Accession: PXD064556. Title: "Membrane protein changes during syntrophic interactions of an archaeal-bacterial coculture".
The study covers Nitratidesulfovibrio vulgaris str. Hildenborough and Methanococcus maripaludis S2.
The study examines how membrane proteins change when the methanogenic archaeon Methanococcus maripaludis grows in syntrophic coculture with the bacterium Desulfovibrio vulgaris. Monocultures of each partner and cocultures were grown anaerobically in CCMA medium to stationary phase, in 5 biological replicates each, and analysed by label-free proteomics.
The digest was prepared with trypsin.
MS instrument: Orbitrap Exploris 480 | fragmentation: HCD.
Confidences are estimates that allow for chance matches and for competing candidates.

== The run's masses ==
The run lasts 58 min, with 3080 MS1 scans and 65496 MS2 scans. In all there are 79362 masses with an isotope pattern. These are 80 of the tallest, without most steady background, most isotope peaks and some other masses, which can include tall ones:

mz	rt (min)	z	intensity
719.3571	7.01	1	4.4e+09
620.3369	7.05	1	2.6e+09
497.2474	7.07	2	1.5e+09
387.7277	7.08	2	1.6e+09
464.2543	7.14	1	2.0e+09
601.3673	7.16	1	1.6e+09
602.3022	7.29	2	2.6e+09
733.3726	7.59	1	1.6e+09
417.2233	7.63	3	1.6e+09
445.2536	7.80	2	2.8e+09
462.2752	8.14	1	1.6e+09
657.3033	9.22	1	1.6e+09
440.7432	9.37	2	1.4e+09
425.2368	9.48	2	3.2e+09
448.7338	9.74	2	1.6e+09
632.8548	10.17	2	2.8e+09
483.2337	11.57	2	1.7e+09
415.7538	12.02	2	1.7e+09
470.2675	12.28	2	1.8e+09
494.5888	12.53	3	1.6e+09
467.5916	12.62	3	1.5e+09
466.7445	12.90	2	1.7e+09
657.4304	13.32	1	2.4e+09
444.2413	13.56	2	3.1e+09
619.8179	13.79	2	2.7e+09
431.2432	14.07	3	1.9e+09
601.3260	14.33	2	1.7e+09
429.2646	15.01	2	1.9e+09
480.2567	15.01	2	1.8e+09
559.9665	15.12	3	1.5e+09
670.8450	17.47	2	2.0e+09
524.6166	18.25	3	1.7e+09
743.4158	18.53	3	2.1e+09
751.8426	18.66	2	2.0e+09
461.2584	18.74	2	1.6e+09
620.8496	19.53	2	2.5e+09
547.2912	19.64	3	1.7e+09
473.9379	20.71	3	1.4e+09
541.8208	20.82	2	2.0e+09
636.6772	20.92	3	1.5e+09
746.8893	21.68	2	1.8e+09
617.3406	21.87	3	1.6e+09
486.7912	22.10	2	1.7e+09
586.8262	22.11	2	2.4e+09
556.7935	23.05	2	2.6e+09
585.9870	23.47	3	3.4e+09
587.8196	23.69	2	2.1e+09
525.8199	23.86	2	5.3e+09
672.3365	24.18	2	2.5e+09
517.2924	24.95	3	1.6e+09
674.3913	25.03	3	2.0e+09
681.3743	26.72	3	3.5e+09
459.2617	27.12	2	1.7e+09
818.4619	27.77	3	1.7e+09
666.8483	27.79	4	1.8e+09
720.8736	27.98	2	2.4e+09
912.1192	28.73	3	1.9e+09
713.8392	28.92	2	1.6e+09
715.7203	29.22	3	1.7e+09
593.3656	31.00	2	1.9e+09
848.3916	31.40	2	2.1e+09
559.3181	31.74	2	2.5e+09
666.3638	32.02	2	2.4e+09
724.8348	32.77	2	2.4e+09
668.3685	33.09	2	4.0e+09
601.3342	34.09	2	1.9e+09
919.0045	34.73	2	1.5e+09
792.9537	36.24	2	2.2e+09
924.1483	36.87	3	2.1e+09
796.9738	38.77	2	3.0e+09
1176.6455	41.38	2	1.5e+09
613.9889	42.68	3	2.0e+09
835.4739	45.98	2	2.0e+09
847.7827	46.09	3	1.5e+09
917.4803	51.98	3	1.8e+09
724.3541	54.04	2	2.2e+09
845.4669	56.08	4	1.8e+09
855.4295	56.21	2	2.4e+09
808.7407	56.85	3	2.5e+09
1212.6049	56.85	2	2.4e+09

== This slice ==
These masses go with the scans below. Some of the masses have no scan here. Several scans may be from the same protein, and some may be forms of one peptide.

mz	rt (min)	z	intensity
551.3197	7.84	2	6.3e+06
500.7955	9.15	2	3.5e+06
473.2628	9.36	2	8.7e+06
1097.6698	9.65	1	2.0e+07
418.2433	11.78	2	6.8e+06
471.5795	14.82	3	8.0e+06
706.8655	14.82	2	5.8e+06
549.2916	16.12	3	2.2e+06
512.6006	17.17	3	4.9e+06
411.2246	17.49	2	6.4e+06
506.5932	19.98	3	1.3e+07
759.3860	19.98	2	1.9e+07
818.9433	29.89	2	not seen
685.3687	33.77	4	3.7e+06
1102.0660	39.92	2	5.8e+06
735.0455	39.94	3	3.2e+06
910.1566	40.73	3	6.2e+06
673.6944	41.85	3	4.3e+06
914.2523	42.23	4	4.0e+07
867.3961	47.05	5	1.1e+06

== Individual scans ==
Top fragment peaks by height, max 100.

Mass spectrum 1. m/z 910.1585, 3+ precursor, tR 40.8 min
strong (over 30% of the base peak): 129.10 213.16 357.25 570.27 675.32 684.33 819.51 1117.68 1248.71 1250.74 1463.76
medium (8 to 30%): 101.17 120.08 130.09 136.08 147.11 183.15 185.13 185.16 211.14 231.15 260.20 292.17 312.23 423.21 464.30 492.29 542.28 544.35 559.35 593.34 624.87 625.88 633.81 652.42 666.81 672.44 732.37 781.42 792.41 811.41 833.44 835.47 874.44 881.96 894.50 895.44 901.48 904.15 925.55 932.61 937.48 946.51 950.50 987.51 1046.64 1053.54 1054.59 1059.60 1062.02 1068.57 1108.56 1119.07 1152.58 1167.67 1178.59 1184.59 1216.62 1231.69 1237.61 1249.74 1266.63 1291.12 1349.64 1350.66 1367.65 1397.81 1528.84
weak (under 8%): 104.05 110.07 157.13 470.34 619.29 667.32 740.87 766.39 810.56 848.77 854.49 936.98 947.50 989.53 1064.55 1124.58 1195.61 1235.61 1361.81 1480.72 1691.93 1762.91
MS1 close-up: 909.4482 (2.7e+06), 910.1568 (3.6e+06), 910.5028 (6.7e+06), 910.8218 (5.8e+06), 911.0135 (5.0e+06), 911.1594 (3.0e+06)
Rank 1: IAIGHTLEDNSDTIMANIFKGNIIK
Posterior probability: 99%
From: tRNA(Ile)-lysidine/2-thiocytidine synthase N-terminal domain-containing protein (MMP1353, Q6LXJ7)
Peaks accounted for: 129.10 is y1-18; 1248.71 is y11; 1117.68 is y10; 684.33 is b13^2+; 819.51 is y7; 675.32 is b13-18^2+; 147.11 is y1; 1046.64 is y9; 1350.66 is b13-18 M+1; 1367.65 is b13; 1349.64 is b13-18; 544.35 is y5; 260.20 is y2; 120.08 is Imm-F; 633.81 is b12^2+; 1266.63 is b12; 130.09 is y1-17; 185.13 is b2; 904.15 is precursor-18^3+; 1178.59 is b22^2+; 624.87 is y11^2+; 672.44 is y6; 950.50 is b9; 1231.69 is y11-17; 593.34 is b6; 1119.07 is y20^2+; 932.61 is y8; 559.35 is y10^2+; 492.29 is b5; 732.37 is b14-17^2+; 835.47 is b8; 464.30 is a5; 1068.57 is y19^2+; 110.07 is Imm-H; 947.50 is y17^2+; 848.77 is y23^3+; 104.05 is Imm-M; 157.13 is a2; 1064.55 is b10; 1361.81 is y12; 1480.72 is b14; 740.87 is b14^2+

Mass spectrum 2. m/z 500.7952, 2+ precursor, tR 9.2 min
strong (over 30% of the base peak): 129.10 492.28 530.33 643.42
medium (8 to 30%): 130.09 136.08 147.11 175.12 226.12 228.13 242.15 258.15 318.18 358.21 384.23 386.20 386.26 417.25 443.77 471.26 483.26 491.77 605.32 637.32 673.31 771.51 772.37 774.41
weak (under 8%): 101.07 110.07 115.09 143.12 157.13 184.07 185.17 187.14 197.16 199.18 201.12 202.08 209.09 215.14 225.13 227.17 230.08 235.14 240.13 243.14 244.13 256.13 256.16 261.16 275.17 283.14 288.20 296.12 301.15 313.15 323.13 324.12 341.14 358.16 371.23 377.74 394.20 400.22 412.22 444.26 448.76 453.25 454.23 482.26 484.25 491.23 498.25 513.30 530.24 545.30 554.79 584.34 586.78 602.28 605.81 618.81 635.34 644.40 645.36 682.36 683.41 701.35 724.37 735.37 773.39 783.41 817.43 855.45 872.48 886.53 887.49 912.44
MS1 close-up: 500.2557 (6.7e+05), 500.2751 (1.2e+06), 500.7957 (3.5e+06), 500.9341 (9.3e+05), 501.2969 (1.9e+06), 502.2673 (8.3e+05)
Rank 1: NDKIIVGNK
Posterior probability: 99%
From: tRNA(Ile)-lysidine/2-thiocytidine synthase N-terminal domain-containing protein (MMP1353, Q6LXJ7)
Peaks accounted for: 129.10 is y1-18; 643.42 is y6; 530.33 is y5; 492.28 is precursor-17^2+; 417.25 is y4; 147.11 is y1; 318.18 is y3; 471.26 is b4; 771.51 is y7; 443.77 is y8^2+; 386.26 is y7^2+; 130.09 is y1-17; 384.23 is int. IVGN; 244.13 is y2-17; 584.34 is b5; 454.23 is b4-17; 230.08 is b2; 261.16 is y2; 202.08 is a2; 683.41 is b6; 886.53 is y8; 513.30 is y5-17; 400.22 is y4-17; 453.25 is b4-18; 377.74 is y7-17^2+; 301.15 is y3-17

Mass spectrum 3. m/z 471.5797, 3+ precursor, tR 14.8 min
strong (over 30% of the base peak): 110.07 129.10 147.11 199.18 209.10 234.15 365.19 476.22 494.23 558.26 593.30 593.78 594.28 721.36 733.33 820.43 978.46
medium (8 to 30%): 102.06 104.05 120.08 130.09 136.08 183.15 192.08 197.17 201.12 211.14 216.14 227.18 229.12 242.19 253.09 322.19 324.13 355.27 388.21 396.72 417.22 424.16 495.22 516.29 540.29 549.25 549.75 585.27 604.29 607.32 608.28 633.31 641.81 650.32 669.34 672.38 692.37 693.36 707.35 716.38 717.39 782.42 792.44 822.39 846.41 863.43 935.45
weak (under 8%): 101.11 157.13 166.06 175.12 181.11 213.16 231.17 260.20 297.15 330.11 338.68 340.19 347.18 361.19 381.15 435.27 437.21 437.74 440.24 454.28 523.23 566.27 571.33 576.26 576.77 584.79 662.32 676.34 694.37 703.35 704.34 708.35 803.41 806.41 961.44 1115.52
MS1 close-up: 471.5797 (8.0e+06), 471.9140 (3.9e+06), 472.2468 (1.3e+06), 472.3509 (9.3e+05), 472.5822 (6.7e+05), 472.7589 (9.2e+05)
Rank 1: IIAHDGNVVEMSK
Posterior probability: 99%
From: tRNA(Ile)-lysidine/2-thiocytidine synthase N-terminal domain-containing protein (MMP1353, Q6LXJ7)
Peaks accounted for: 494.23 is y4; 721.36 is b7; 129.10 is y1-18; 593.30 is y5; 234.15 is y2; 594.28 is y11^2+ M+1; 199.18 is a2; 558.26 is y10^2+; 476.22 is y4-18; 978.46 is y9; 593.78 is y11^2+; 365.19 is y3; 209.10 is int. AH; 820.43 is b8; 110.07 is Imm-H; 147.11 is y1; 650.32 is y12^2+; 863.43 is y8; 846.41 is y8-17; 227.18 is b2; 585.27 is y11-17^2+; 130.09 is y1-17; 229.12 is int. VE; 216.14 is y2-18; 324.13 is int. AHD; 104.05 is Imm-M; 253.09 is int. HD; 692.37 is y6; 322.19 is int. IAH; 201.12 is int. VE-28; 549.75 is y10-17^2+; 792.44 is a8; 102.06 is Imm-E; 641.81 is y12-17^2+; 424.16 is int. HDGN; 607.32 is b6; 961.44 is y9-17; 361.19 is b7^2+; 806.41 is y7; 437.21 is int. IAHD; 435.27 is b4; 1115.52 is y10; 181.11 is int. AH-28; 803.41 is b8-17; 704.34 is b7-17; 297.15 is y5^2+; 703.35 is b7-18; 101.11 is Imm-K; 381.15 is int. AHDG

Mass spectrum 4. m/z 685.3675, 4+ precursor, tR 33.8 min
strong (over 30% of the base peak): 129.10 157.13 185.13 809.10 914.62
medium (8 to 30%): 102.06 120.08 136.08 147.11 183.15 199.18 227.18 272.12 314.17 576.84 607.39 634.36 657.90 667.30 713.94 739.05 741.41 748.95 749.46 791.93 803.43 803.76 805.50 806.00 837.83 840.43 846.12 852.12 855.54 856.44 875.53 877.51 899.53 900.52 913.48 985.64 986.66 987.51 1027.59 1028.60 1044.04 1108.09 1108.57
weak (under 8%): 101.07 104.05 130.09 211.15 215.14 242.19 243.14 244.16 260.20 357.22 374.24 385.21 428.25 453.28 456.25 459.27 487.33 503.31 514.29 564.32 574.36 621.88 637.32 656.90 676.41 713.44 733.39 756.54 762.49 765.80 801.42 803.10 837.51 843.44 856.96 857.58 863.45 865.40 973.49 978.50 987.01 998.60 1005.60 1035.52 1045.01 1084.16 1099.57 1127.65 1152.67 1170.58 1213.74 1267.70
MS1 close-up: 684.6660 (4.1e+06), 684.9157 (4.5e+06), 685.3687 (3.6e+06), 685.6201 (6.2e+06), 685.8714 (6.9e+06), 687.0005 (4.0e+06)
Rank 1: ALEPIKNFNETDVDFKDFKLNLK
Posterior probability: 99%
From: tRNA(Ile)-lysidine/2-thiocytidine synthase N-terminal domain-containing protein (MMP1353, Q6LXJ7)
Peaks accounted for: 157.13 is a2; 129.10 is y1-18; 185.13 is b2; 809.10 is y20^3+; 576.84 is y9^2+; 120.08 is Imm-F; 791.93 is y13^2+; 1044.04 is y17^2+; 183.15 is int. PI-28; 102.06 is Imm-E; 913.48 is y15^2+; 877.51 is y7; 147.11 is y1; 739.05 is y18^3+; 741.41 is y12^2+; 1108.09 is y18^2+; 852.12 is y21^3+; 634.36 is y10^2+; 856.44 is y14^2+; 987.51 is y16^2+ M+1; 314.17 is b3; 762.49 is y6; 1035.52 is y17-17^2+; 1005.60 is y8; 487.33 is y4; 244.16 is y4^2+; 260.20 is y2; 242.19 is y2-18; 215.14 is int. LE-28; 514.29 is b9^2+; 211.15 is int. PI; 503.31 is y8^2+; 987.01 is y16^2+; 130.09 is y1-17; 357.22 is y3-17; 1099.57 is y18-17^2+; 1152.67 is y9; 1267.70 is y10; 243.14 is int. LE; 453.28 is int. PIKN; 374.24 is y3; 978.50 is y16-17^2+

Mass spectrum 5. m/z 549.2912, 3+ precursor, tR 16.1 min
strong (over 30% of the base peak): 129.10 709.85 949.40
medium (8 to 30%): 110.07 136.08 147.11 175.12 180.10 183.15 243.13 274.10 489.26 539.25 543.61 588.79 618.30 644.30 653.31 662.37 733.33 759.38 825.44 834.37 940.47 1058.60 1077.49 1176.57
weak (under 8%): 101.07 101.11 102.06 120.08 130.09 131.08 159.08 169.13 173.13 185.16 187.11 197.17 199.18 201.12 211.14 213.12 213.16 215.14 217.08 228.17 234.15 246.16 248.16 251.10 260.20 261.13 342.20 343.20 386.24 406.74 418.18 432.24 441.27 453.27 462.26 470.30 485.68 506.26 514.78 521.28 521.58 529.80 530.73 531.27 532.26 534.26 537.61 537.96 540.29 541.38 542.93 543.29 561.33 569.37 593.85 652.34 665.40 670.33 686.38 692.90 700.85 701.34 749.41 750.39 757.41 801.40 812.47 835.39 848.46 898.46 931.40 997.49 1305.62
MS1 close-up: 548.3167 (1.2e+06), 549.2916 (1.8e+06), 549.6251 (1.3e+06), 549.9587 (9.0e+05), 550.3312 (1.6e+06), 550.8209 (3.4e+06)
Rank 1: KVIEVKDTDEGWAR
Posterior probability: 99%
From: Hydrogenase expression/formation protein related (MMP0291, Q6M0H9)
Peaks accounted for: 709.85 is y12^2+; 949.40 is y8; 759.38 is y13^2+; 588.79 is y10^2+; 539.25 is y9^2+; 618.30 is y5; 489.26 is y4; 543.61 is precursor-17^3+; 834.37 is y7; 1077.49 is y9; 733.33 is y6; 175.12 is y1; 653.31 is y11^2+; 644.30 is y11-18^2+; 243.13 is int. IE; 1176.57 is y10; 342.20 is int. VIE; 185.16 is int. VI-28; 228.17 is b2; 213.16 is int. VI; 543.29 is precursor-18^3+; 750.39 is y13-18^2+; 101.11 is a1; 211.14 is b2-17; 215.14 is int. IE-28; 470.30 is b4; 569.37 is b5; 406.74 is b7^2+; 506.26 is b9-17^2+; 530.73 is y9-17^2+; 432.24 is y3; 1305.62 is y11; 931.40 is y8-18; 246.16 is y2; 701.34 is y12-17^2+; 217.08 is int. DT; 102.06 is Imm-E; 343.20 is int. VKD; 700.85 is b12^2+; 453.27 is b4-17; 514.78 is b9^2+

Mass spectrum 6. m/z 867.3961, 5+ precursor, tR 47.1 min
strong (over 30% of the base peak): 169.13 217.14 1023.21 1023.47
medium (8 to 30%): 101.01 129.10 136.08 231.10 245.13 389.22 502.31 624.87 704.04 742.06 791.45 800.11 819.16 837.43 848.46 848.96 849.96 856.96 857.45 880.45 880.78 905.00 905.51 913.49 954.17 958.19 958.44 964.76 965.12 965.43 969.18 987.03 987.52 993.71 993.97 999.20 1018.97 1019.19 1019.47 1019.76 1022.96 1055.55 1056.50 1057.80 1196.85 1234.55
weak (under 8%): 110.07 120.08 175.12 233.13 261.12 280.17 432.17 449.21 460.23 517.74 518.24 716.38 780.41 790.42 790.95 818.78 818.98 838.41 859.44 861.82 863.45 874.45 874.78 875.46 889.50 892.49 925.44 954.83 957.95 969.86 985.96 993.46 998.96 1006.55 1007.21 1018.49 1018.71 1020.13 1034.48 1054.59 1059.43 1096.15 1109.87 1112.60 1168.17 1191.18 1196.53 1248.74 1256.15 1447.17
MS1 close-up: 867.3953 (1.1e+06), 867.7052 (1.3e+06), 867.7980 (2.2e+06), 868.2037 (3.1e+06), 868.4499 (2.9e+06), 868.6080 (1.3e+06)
Rank 1: no peptide assigned

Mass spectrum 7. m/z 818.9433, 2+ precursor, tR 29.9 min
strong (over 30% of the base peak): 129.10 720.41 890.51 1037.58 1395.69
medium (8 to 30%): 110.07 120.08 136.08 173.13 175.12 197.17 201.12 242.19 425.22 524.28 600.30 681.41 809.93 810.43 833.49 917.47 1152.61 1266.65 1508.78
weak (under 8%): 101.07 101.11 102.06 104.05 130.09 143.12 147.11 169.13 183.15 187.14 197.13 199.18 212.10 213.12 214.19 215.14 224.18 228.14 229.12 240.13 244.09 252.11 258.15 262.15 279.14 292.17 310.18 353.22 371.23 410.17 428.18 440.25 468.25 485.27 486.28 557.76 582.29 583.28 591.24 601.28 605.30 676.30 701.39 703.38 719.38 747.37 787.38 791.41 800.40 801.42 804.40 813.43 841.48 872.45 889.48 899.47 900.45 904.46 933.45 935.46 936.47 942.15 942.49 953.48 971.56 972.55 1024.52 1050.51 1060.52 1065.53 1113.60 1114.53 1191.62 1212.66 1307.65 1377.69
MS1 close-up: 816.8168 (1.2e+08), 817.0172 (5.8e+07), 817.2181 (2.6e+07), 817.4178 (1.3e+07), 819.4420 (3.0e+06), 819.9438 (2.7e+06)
Rank 1: KIENDFGIPVVYSR
Posterior probability: 99%
From: tRNA(Ile)-lysidine/2-thiocytidine synthase N-terminal domain-containing protein (MMP1353, Q6LXJ7)
Peaks accounted for: 720.41 is y6; 1395.69 is y12; 890.51 is y8; 1037.58 is y9; 1266.65 is y11; 917.47 is b8; 1152.61 is y10; 810.43 is precursor-17^2+; 600.30 is b5; 1508.78 is y13; 425.22 is y3; 136.08 is Imm-Y; 175.12 is y1; 809.93 is precursor-18^2+; 833.49 is y7; 242.19 is b2; 524.28 is y4; 120.08 is Imm-F; 889.48 is a8; 900.45 is b8-17; 371.23 is b3; 747.37 is b6; 583.28 is b5-17; 262.15 is y2; 1113.60 is b10; 703.38 is y6-17; 101.11 is a1; 804.40 is b7; 468.25 is b4-17; 1377.69 is y12-18; 353.22 is b3-18; 224.18 is b2-18; 102.06 is Imm-E; 582.29 is b5-18; 719.38 is a6; 485.27 is b4; 244.09 is int. EN; 1212.66 is b11; 214.19 is a2; 899.47 is b8-18; 197.13 is int. PV; 169.13 is int. PV-28

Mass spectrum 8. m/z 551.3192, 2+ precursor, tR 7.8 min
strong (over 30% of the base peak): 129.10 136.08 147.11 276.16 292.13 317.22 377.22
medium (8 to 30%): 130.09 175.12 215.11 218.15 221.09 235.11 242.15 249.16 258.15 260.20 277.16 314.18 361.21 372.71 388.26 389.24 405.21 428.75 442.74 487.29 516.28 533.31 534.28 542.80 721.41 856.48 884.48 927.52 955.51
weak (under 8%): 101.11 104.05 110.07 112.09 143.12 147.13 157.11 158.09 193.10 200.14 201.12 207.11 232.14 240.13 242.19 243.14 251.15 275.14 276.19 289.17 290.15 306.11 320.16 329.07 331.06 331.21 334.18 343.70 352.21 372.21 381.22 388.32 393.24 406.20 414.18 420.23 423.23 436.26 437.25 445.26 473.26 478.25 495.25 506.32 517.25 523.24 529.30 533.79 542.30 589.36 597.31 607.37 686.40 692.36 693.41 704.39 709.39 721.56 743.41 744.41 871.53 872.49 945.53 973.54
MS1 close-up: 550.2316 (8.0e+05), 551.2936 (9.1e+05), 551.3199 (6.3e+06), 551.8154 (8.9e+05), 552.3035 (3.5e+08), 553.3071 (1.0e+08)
Rank 1: RHVLTNYAK
Posterior probability: 90%
From: tRNA(Ile)-lysidine/2-thiocytidine synthase N-terminal domain-containing protein (MMP1353, Q6LXJ7)
Peaks accounted for: 147.11 is y1; 129.10 is y1-18; 276.16 is b2-18; 136.08 is Imm-Y; 721.41 is b6; 955.51 is b8; 130.09 is y1-17; 884.48 is b7; 361.21 is b6^2+; 856.48 is a7; 218.15 is y2; 542.80 is precursor-17^2+; 442.74 is b7^2+; 927.52 is y8-18; 110.07 is Imm-H; 506.32 is b4; 352.21 is b6-18^2+; 542.30 is precursor-18^2+; 607.37 is b5; 945.53 is y8; 393.24 is b3; 473.26 is y8^2+; 381.22 is y3; 200.14 is y2-18; 709.39 is y6; 112.09 is Imm-R-17; 589.36 is b5-18; 478.25 is b8^2+; 101.11 is Imm-K; 201.12 is y2-17; 693.41 is a6; 495.25 is y4; 704.39 is b6-17; 692.36 is y6-17; 290.15 is y5-17^2+

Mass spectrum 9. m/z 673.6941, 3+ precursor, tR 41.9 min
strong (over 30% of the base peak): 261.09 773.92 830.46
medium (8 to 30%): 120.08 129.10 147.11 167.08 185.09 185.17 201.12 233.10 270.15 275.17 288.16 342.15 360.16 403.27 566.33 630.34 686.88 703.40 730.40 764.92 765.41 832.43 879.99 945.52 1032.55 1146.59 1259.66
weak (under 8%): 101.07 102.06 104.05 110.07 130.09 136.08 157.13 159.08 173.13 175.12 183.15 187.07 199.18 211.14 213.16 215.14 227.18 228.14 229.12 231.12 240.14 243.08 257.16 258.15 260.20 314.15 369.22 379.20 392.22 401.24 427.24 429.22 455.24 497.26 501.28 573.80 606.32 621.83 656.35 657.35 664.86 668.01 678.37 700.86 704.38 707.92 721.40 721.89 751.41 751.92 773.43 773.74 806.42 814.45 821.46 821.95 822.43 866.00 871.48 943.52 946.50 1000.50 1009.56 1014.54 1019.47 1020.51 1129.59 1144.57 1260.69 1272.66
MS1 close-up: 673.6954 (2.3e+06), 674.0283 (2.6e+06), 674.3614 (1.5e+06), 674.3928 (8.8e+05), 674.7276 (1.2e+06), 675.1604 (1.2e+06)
Rank 1: EMVISSILNSIEHYKQK
Posterior probability: 99%
From: tRNA(Ile)-lysidine/2-thiocytidine synthase N-terminal domain-containing protein (MMP1353, Q6LXJ7)
Peaks accounted for: 773.92 is y13^2+; 830.46 is y14^2+; 261.09 is b2; 730.40 is y12^2+; 233.10 is a2; 129.10 is y1-18; 879.99 is y15^2+; 630.34 is y10^2+; 1146.59 is y9; 342.15 is b3-18; 1032.55 is y8; 270.15 is int. ISS-18; 360.16 is b3; 185.17 is int. VI-28; 832.43 is y6; 201.12 is int. IS; 147.11 is y1; 765.41 is y13-17^2+; 686.88 is y11^2+; 945.52 is y7; 703.40 is y5; 566.33 is y4; 764.92 is y13-18^2+; 275.17 is y2; 403.27 is y3; 288.16 is int. ISS; 102.06 is a1; 136.08 is Imm-Y; 243.08 is b2-18; 821.95 is y14-17^2+; 401.24 is int. ISSI; 173.13 is int. IS-28; 258.15 is y2-17; 573.80 is y9^2+; 455.24 is b4-18; 228.14 is int. LN; 821.46 is y14-18^2+; 871.48 is y15-17^2+; 199.18 is int. IL-28; 621.83 is y10-17^2+; 721.40 is y12-18^2+; 110.07 is Imm-H; 213.16 is int. VI; 130.09 is y1-17; 1014.54 is y8-18; 257.16 is y2-18; 678.37 is y11-17^2+; 231.12 is int. MV; 227.18 is int. IL; 721.89 is y12-17^2+; 429.22 is int. HYK; 101.07 is Imm-Q; 668.01 is precursor-17^3+; 104.05 is Imm-M

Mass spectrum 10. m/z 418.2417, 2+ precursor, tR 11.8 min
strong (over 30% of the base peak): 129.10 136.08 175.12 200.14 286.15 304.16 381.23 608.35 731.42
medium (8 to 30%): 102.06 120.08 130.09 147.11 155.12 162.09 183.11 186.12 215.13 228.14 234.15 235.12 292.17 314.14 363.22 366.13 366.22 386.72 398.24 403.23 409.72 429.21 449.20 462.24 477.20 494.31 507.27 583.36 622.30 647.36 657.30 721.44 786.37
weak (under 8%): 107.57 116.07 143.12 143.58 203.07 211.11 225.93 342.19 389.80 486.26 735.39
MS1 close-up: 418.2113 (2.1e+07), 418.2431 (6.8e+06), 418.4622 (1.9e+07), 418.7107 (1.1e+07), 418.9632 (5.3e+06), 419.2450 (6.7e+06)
Rank 1: NLNIPHK
Posterior probability: 90%
From: tRNA(Ile)-lysidine/2-thiocytidine synthase N-terminal domain-containing protein (MMP1353, Q6LXJ7)
Peaks accounted for: 129.10 is y1-18; 381.23 is y3; 200.14 is a2; 608.35 is y5; 228.14 is b2; 147.11 is y1; 130.09 is y1-17; 363.22 is y3-18; 721.44 is y6; 494.31 is y4; 211.11 is b2-17

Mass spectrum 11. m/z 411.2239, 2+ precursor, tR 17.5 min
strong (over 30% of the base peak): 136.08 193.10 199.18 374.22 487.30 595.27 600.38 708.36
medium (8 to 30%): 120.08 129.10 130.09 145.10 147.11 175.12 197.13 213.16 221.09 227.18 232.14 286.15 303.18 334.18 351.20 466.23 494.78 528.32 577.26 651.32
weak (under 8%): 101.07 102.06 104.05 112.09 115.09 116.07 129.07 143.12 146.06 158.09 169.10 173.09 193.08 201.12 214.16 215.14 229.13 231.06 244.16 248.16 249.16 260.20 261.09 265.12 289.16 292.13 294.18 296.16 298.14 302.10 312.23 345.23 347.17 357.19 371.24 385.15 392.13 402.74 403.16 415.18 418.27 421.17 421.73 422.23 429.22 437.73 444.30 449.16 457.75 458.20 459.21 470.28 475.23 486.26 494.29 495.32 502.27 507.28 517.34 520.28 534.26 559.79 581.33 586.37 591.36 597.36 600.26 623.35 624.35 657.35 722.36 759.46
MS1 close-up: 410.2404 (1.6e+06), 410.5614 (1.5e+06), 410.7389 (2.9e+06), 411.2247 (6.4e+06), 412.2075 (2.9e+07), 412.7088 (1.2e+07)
Rank 1: IIEDGFK
Posterior probability: 95%
From: Hydrogenase expression/formation protein related (MMP0291, Q6M0H9)
Peaks accounted for: 595.27 is y5; 708.36 is y6; 199.18 is a2; 351.20 is y3; 129.10 is y1-18; 577.26 is y5-18; 147.11 is y1; 466.23 is y4; 334.18 is y3-17; 227.18 is b2; 120.08 is Imm-F; 130.09 is y1-17; 298.14 is y5^2+; 102.06 is Imm-E; 294.18 is y2; 302.10 is int. EDG; 415.18 is int. IEDG; 449.16 is int. EDGF
Further peaks fit a co-eluting peptide: GYIIAGAR/2 at m/z 410.74, with 175.12 is y1; 221.09 is b2; 303.18 is y3; 374.22 is y4; 487.30 is y5; 600.38 is y6

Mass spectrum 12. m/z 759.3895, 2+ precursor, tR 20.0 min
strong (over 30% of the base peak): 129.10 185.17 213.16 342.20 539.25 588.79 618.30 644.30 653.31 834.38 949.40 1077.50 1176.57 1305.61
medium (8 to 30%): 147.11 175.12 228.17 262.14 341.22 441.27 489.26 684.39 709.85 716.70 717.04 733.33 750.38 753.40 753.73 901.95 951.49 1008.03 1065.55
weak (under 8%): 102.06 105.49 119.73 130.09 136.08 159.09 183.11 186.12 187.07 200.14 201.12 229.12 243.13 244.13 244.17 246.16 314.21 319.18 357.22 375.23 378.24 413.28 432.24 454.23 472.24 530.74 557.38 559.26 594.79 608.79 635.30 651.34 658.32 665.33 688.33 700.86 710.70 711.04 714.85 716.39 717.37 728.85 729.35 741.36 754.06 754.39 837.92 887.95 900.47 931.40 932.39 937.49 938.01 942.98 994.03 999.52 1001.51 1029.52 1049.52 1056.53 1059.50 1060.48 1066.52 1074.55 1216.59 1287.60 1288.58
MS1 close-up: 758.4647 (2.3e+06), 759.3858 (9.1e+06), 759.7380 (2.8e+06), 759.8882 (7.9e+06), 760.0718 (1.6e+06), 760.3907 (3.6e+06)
Relative to scan 5, the neutral mass is about 128.09 Da lighter. The peaks in common include that scan's y8, y9, y9^2+, y10, y10^2+, y11, y11^2+ and y12^2+. Moved by the same mass: that scan's b4 to 342.20 (b3 here), b5 to 441.27 (b4 here).
Rank 1: VIEVKDTDEGWAR
Posterior probability: 99%
From: Hydrogenase expression/formation protein related (MMP0291, Q6M0H9)
Peaks accounted for: 949.40 is y8; 1077.50 is y9; 342.20 is b3; 185.17 is a2; 213.16 is b2; 1305.61 is y11; 1176.57 is y10; 653.31 is y11^2+; 644.30 is y11-18^2+; 834.38 is y7; 588.79 is y10^2+; 618.30 is y5; 539.25 is y9^2+; 709.85 is y12^2+; 489.26 is y4; 733.33 is y6; 750.38 is precursor-18^2+; 441.27 is b4; 175.12 is y1; 684.39 is b6; 228.17 is int. VK; 243.13 is int. IE; 900.47 is b8; 201.12 is int. EV-28; 1287.60 is y11-18; 413.28 is a4; 229.12 is int. EV; 246.16 is y2; 1288.58 is y11-17; 931.40 is y8-18; 530.74 is y9-17^2+; 1060.48 is y9-17; 472.24 is int. EVKD; 187.07 is int. EG; 244.13 is int. KD; 102.06 is Imm-E; 357.22 is int. EVK; 432.24 is y3; 159.09 is Imm-W; 314.21 is a3

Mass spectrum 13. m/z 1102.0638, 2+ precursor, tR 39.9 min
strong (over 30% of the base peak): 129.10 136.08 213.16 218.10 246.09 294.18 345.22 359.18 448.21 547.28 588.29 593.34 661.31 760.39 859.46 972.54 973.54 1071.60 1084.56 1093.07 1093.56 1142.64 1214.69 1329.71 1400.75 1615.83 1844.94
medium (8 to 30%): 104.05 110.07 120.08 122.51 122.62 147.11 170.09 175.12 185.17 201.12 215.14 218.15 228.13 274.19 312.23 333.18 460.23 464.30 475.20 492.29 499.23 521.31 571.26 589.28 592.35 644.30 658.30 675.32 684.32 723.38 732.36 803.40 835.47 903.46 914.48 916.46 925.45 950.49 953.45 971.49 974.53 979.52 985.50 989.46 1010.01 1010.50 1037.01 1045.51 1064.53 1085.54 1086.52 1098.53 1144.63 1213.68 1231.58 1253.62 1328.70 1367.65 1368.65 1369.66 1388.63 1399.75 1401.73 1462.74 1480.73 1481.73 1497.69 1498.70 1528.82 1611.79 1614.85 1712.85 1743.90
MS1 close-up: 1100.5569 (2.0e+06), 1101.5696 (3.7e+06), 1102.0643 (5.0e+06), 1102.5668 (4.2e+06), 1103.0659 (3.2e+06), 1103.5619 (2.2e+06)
Against scan 1, this peptide measures about 525.34 Da lighter. Shared peaks include that scan's b6, b8, b9, b10, b13, b13^2+, b14 and y1. Moved by the same mass: that scan's y9 to 521.31 (y4 here), y10 to 592.35 (y5 here), y11 to 723.38 (y6 here).
Rank 1: IAIGHTLEDNSDTIMANIFK
Posterior probability: 99%
From: tRNA(Ile)-lysidine/2-thiocytidine synthase N-terminal domain-containing protein (MMP1353, Q6LXJ7)
Peaks accounted for: 129.10 is y1-18; 1093.56 is precursor-17^2+; 1093.07 is precursor-18^2+; 294.18 is y2; 593.34 is b6; 723.38 is y6; 950.49 is b9; 492.29 is b5; 110.07 is Imm-H; 147.11 is y1; 675.32 is b13-18^2+; 1369.66 is y12 M+1; 1368.65 is y12; 521.31 is y4; 120.08 is Imm-F; 1045.51 is y19^2+; 592.35 is y5; 1367.65 is b13; 1611.79 is b15; 684.32 is b13^2+; 464.30 is a5; 1497.69 is y13; 1481.73 is b14 M+1; 1010.01 is y18^2+; 104.05 is Imm-M; 1253.62 is y11; 953.45 is y17^2+; 1064.53 is b10; 1480.73 is b14; 835.47 is b8; 732.36 is b14-17^2+; 1037.01 is y19-17^2+; 1462.74 is b14-18
Further peaks fit a co-eluting peptide: NMITGASQADAAVLVVNVDDAK/2 at m/z 1101.56, with 218.15 is y2; 246.09 is b2; 333.18 is y3; 359.18 is b3; 448.21 is y4; 460.23 is b4; 661.31 is y6; 760.39 is y7; 1071.60 is y10; 1142.64 is y11; 1213.68 is y12; 1328.70 is y13; 1399.75 is y14

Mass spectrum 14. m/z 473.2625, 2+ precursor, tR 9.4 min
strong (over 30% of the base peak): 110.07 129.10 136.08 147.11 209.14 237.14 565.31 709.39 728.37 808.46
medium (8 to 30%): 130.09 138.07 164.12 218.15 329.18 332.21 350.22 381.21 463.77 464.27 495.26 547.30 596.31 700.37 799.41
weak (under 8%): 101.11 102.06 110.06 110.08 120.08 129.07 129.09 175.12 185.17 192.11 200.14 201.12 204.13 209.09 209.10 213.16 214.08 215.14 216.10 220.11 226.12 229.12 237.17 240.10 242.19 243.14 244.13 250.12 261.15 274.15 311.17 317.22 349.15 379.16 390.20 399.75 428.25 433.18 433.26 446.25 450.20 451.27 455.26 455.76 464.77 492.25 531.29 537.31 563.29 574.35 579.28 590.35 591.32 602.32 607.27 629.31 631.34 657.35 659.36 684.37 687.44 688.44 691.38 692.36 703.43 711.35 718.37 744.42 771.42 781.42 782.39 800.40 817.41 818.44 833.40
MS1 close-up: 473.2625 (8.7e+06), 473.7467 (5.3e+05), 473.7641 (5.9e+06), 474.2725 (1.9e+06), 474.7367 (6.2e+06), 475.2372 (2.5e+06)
Against scan 8, this peptide measures about 156.11 Da lighter. Shared peaks include scan 8's y1, y2, y3, y4 and y6. Moved by the same mass: scan 8's b4 to 350.22 (b3 here), b5 to 451.27 (b4 here), b6 to 565.31 (b5 here), b7 to 728.37 (b6 here), b8 to 799.41 (b7 here).
Rank 1: HVLTNYAK
Posterior probability: 99%
From: tRNA(Ile)-lysidine/2-thiocytidine synthase N-terminal domain-containing protein (MMP1353, Q6LXJ7)
Peaks accounted for: 709.39 is y6; 110.07 is Imm-H; 209.14 is a2; 237.14 is b2; 136.08 is Imm-Y; 565.31 is b5; 129.10 is y1-18; 808.46 is y7; 147.11 is y1; 728.37 is b6; 218.15 is y2; 130.09 is y1-17; 596.31 is y5; 332.21 is b3-18; 547.30 is b5-18; 799.41 is b7; 381.21 is y3; 495.26 is y4; 350.22 is b3; 329.18 is int. LTN; 215.14 is int. LT; 451.27 is b4; 492.25 is int. LTNY; 379.16 is int. TNY; 200.14 is y2-18; 201.12 is y2-17; 433.26 is b4-18; 691.38 is y6-18; 450.20 is int. TNYA; 185.17 is int. VL-28; 692.36 is y6-17; 711.35 is b6-17; 274.15 is b5-18^2+; 101.11 is Imm-K; 579.28 is y5-17; 311.17 is int. LTN-18; 428.25 is int. VLTN; 349.15 is int. NYA; 782.39 is b7-17; 537.31 is a5; 213.16 is int. VL; 216.10 is int. TN

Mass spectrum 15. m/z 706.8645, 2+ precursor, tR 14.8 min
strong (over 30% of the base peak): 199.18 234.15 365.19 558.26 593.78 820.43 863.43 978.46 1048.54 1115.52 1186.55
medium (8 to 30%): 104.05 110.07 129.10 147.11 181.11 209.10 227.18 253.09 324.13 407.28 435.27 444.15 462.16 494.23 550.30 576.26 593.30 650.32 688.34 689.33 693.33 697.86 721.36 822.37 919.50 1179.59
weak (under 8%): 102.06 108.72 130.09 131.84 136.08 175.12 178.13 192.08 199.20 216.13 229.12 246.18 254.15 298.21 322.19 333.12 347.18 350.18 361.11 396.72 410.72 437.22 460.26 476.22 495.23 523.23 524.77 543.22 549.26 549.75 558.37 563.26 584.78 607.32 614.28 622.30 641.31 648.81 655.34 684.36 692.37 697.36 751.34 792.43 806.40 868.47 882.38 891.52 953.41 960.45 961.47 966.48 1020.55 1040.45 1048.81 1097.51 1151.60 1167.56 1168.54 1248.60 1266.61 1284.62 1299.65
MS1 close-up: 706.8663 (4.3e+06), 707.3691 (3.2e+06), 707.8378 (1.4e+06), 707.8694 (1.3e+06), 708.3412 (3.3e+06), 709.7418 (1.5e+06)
The same neutral mass as scan 3, at another charge and at about the same time. Shared peaks include that scan's y6, y7, y8, y9, y10, y10^2+, y11^2+ and y12^2+.
Rank 1: IIAHDGNVVEMSK
Posterior probability: 99%
From: tRNA(Ile)-lysidine/2-thiocytidine synthase N-terminal domain-containing protein (MMP1353, Q6LXJ7)
Peaks accounted for: 558.26 is y10^2+; 593.78 is y11^2+; 978.46 is y9; 1186.55 is y11; 199.18 is a2; 1048.54 is b10; 863.43 is y8; 1115.52 is y10; 234.15 is y2; 365.19 is y3; 820.43 is b8; 227.18 is b2; 650.32 is y12^2+; 494.23 is y4; 129.10 is y1-18; 110.07 is Imm-H; 209.10 is int. AH; 919.50 is b9; 147.11 is y1; 593.30 is y5; 407.28 is a4; 550.30 is b5; 1179.59 is b11; 721.36 is b7; 697.86 is precursor-18^2+; 324.13 is int. AHD; 104.05 is Imm-M; 435.27 is b4; 181.11 is int. AH-28; 253.09 is int. HD; 130.09 is y1-17; 584.78 is y11-18^2+; 460.26 is b9^2+; 476.22 is y4-18; 216.13 is y2-18; 692.37 is y6; 792.43 is a8; 806.40 is y7; 410.72 is b8^2+; 549.26 is y10-18^2+; 298.21 is b3; 524.77 is b10^2+; 1097.51 is y10-18; 1266.61 is b12; 102.06 is Imm-E; 549.75 is y10-17^2+; 1168.54 is y11-18; 1299.65 is y12; 960.45 is y9-18; 1020.55 is a10; 641.31 is y12-18^2+; 347.18 is y3-18; 229.12 is int. VE; 322.19 is int. IAH; 1248.60 is b12-18; 437.22 is int. IAHD; 607.32 is b6

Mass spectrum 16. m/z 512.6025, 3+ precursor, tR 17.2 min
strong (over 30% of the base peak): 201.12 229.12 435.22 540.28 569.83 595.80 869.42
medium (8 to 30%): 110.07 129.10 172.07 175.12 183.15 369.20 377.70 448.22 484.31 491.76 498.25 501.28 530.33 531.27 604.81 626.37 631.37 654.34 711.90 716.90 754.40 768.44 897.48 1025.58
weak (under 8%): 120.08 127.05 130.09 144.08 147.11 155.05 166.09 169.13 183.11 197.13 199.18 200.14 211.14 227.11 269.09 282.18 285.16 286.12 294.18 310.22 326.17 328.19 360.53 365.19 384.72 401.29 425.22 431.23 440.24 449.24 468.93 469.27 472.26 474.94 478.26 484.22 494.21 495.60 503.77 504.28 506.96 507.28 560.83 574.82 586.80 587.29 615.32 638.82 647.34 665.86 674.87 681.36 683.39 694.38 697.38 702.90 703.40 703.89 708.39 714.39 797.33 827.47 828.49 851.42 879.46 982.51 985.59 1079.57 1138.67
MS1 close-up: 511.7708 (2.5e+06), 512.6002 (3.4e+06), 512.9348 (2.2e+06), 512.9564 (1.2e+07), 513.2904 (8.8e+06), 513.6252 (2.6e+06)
Rank 1: no reliable match

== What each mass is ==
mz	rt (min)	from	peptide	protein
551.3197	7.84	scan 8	RHVLTNYAK	tRNA(Ile)-lysidine/2-thiocytidine synthase N-terminal domain-containing protein (Q6LXJ7)
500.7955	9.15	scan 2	NDKIIVGNK	tRNA(Ile)-lysidine/2-thiocytidine synthase N-terminal domain-containing protein (Q6LXJ7)
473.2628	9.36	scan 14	HVLTNYAK	tRNA(Ile)-lysidine/2-thiocytidine synthase N-terminal domain-containing protein (Q6LXJ7)
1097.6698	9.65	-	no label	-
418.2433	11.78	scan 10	NLNIPHK	tRNA(Ile)-lysidine/2-thiocytidine synthase N-terminal domain-containing protein (Q6LXJ7)
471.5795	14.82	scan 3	IIAHDGNVVEMSK	tRNA(Ile)-lysidine/2-thiocytidine synthase N-terminal domain-containing protein (Q6LXJ7)
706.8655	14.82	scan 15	IIAHDGNVVEMSK	tRNA(Ile)-lysidine/2-thiocytidine synthase N-terminal domain-containing protein (Q6LXJ7)
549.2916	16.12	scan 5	KVIEVKDTDEGWAR	Hydrogenase expression/formation protein related (Q6M0H9)
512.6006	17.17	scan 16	no label	-
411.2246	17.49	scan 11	IIEDGFK	Hydrogenase expression/formation protein related (Q6M0H9)
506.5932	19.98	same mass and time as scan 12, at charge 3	VIEVKDTDEGWAR	Hydrogenase expression/formation protein related (Q6M0H9)
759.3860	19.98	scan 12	VIEVKDTDEGWAR	Hydrogenase expression/formation protein related (Q6M0H9)
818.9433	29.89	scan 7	KIENDFGIPVVYSR	tRNA(Ile)-lysidine/2-thiocytidine synthase N-terminal domain-containing protein (Q6LXJ7)
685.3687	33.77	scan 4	ALEPIKNFNETDVDFKDFKLNLK	tRNA(Ile)-lysidine/2-thiocytidine synthase N-terminal domain-containing protein (Q6LXJ7)
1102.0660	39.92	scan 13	IAIGHTLEDNSDTIMANIFK	tRNA(Ile)-lysidine/2-thiocytidine synthase N-terminal domain-containing protein (Q6LXJ7)
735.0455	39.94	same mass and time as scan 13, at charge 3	IAIGHTLEDNSDTIMANIFK	tRNA(Ile)-lysidine/2-thiocytidine synthase N-terminal domain-containing protein (Q6LXJ7)
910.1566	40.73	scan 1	IAIGHTLEDNSDTIMANIFKGNIIK	tRNA(Ile)-lysidine/2-thiocytidine synthase N-terminal domain-containing protein (Q6LXJ7)
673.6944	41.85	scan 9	EMVISSILNSIEHYKQK	tRNA(Ile)-lysidine/2-thiocytidine synthase N-terminal domain-containing protein (Q6LXJ7)
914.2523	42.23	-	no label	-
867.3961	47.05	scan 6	no label	-

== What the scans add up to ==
- Scans 1, 2, 3, 4, 7, 8, 9, 10, 13, 14 and 15: 10 peptides of tRNA(Ile)-lysidine/2-thiocytidine synthase N-terminal domain-containing protein (MMP1353, Q6LXJ7). These scans cover residues 20-28, 40-53, 137-156, 178-186, 197-244 and 308-324 of its 324 residues.
- Scans 5, 11 and 12: 3 peptides of Hydrogenase expression/formation protein related (MMP0291, Q6M0H9). These scans cover residues 20-40 of its 447 residues.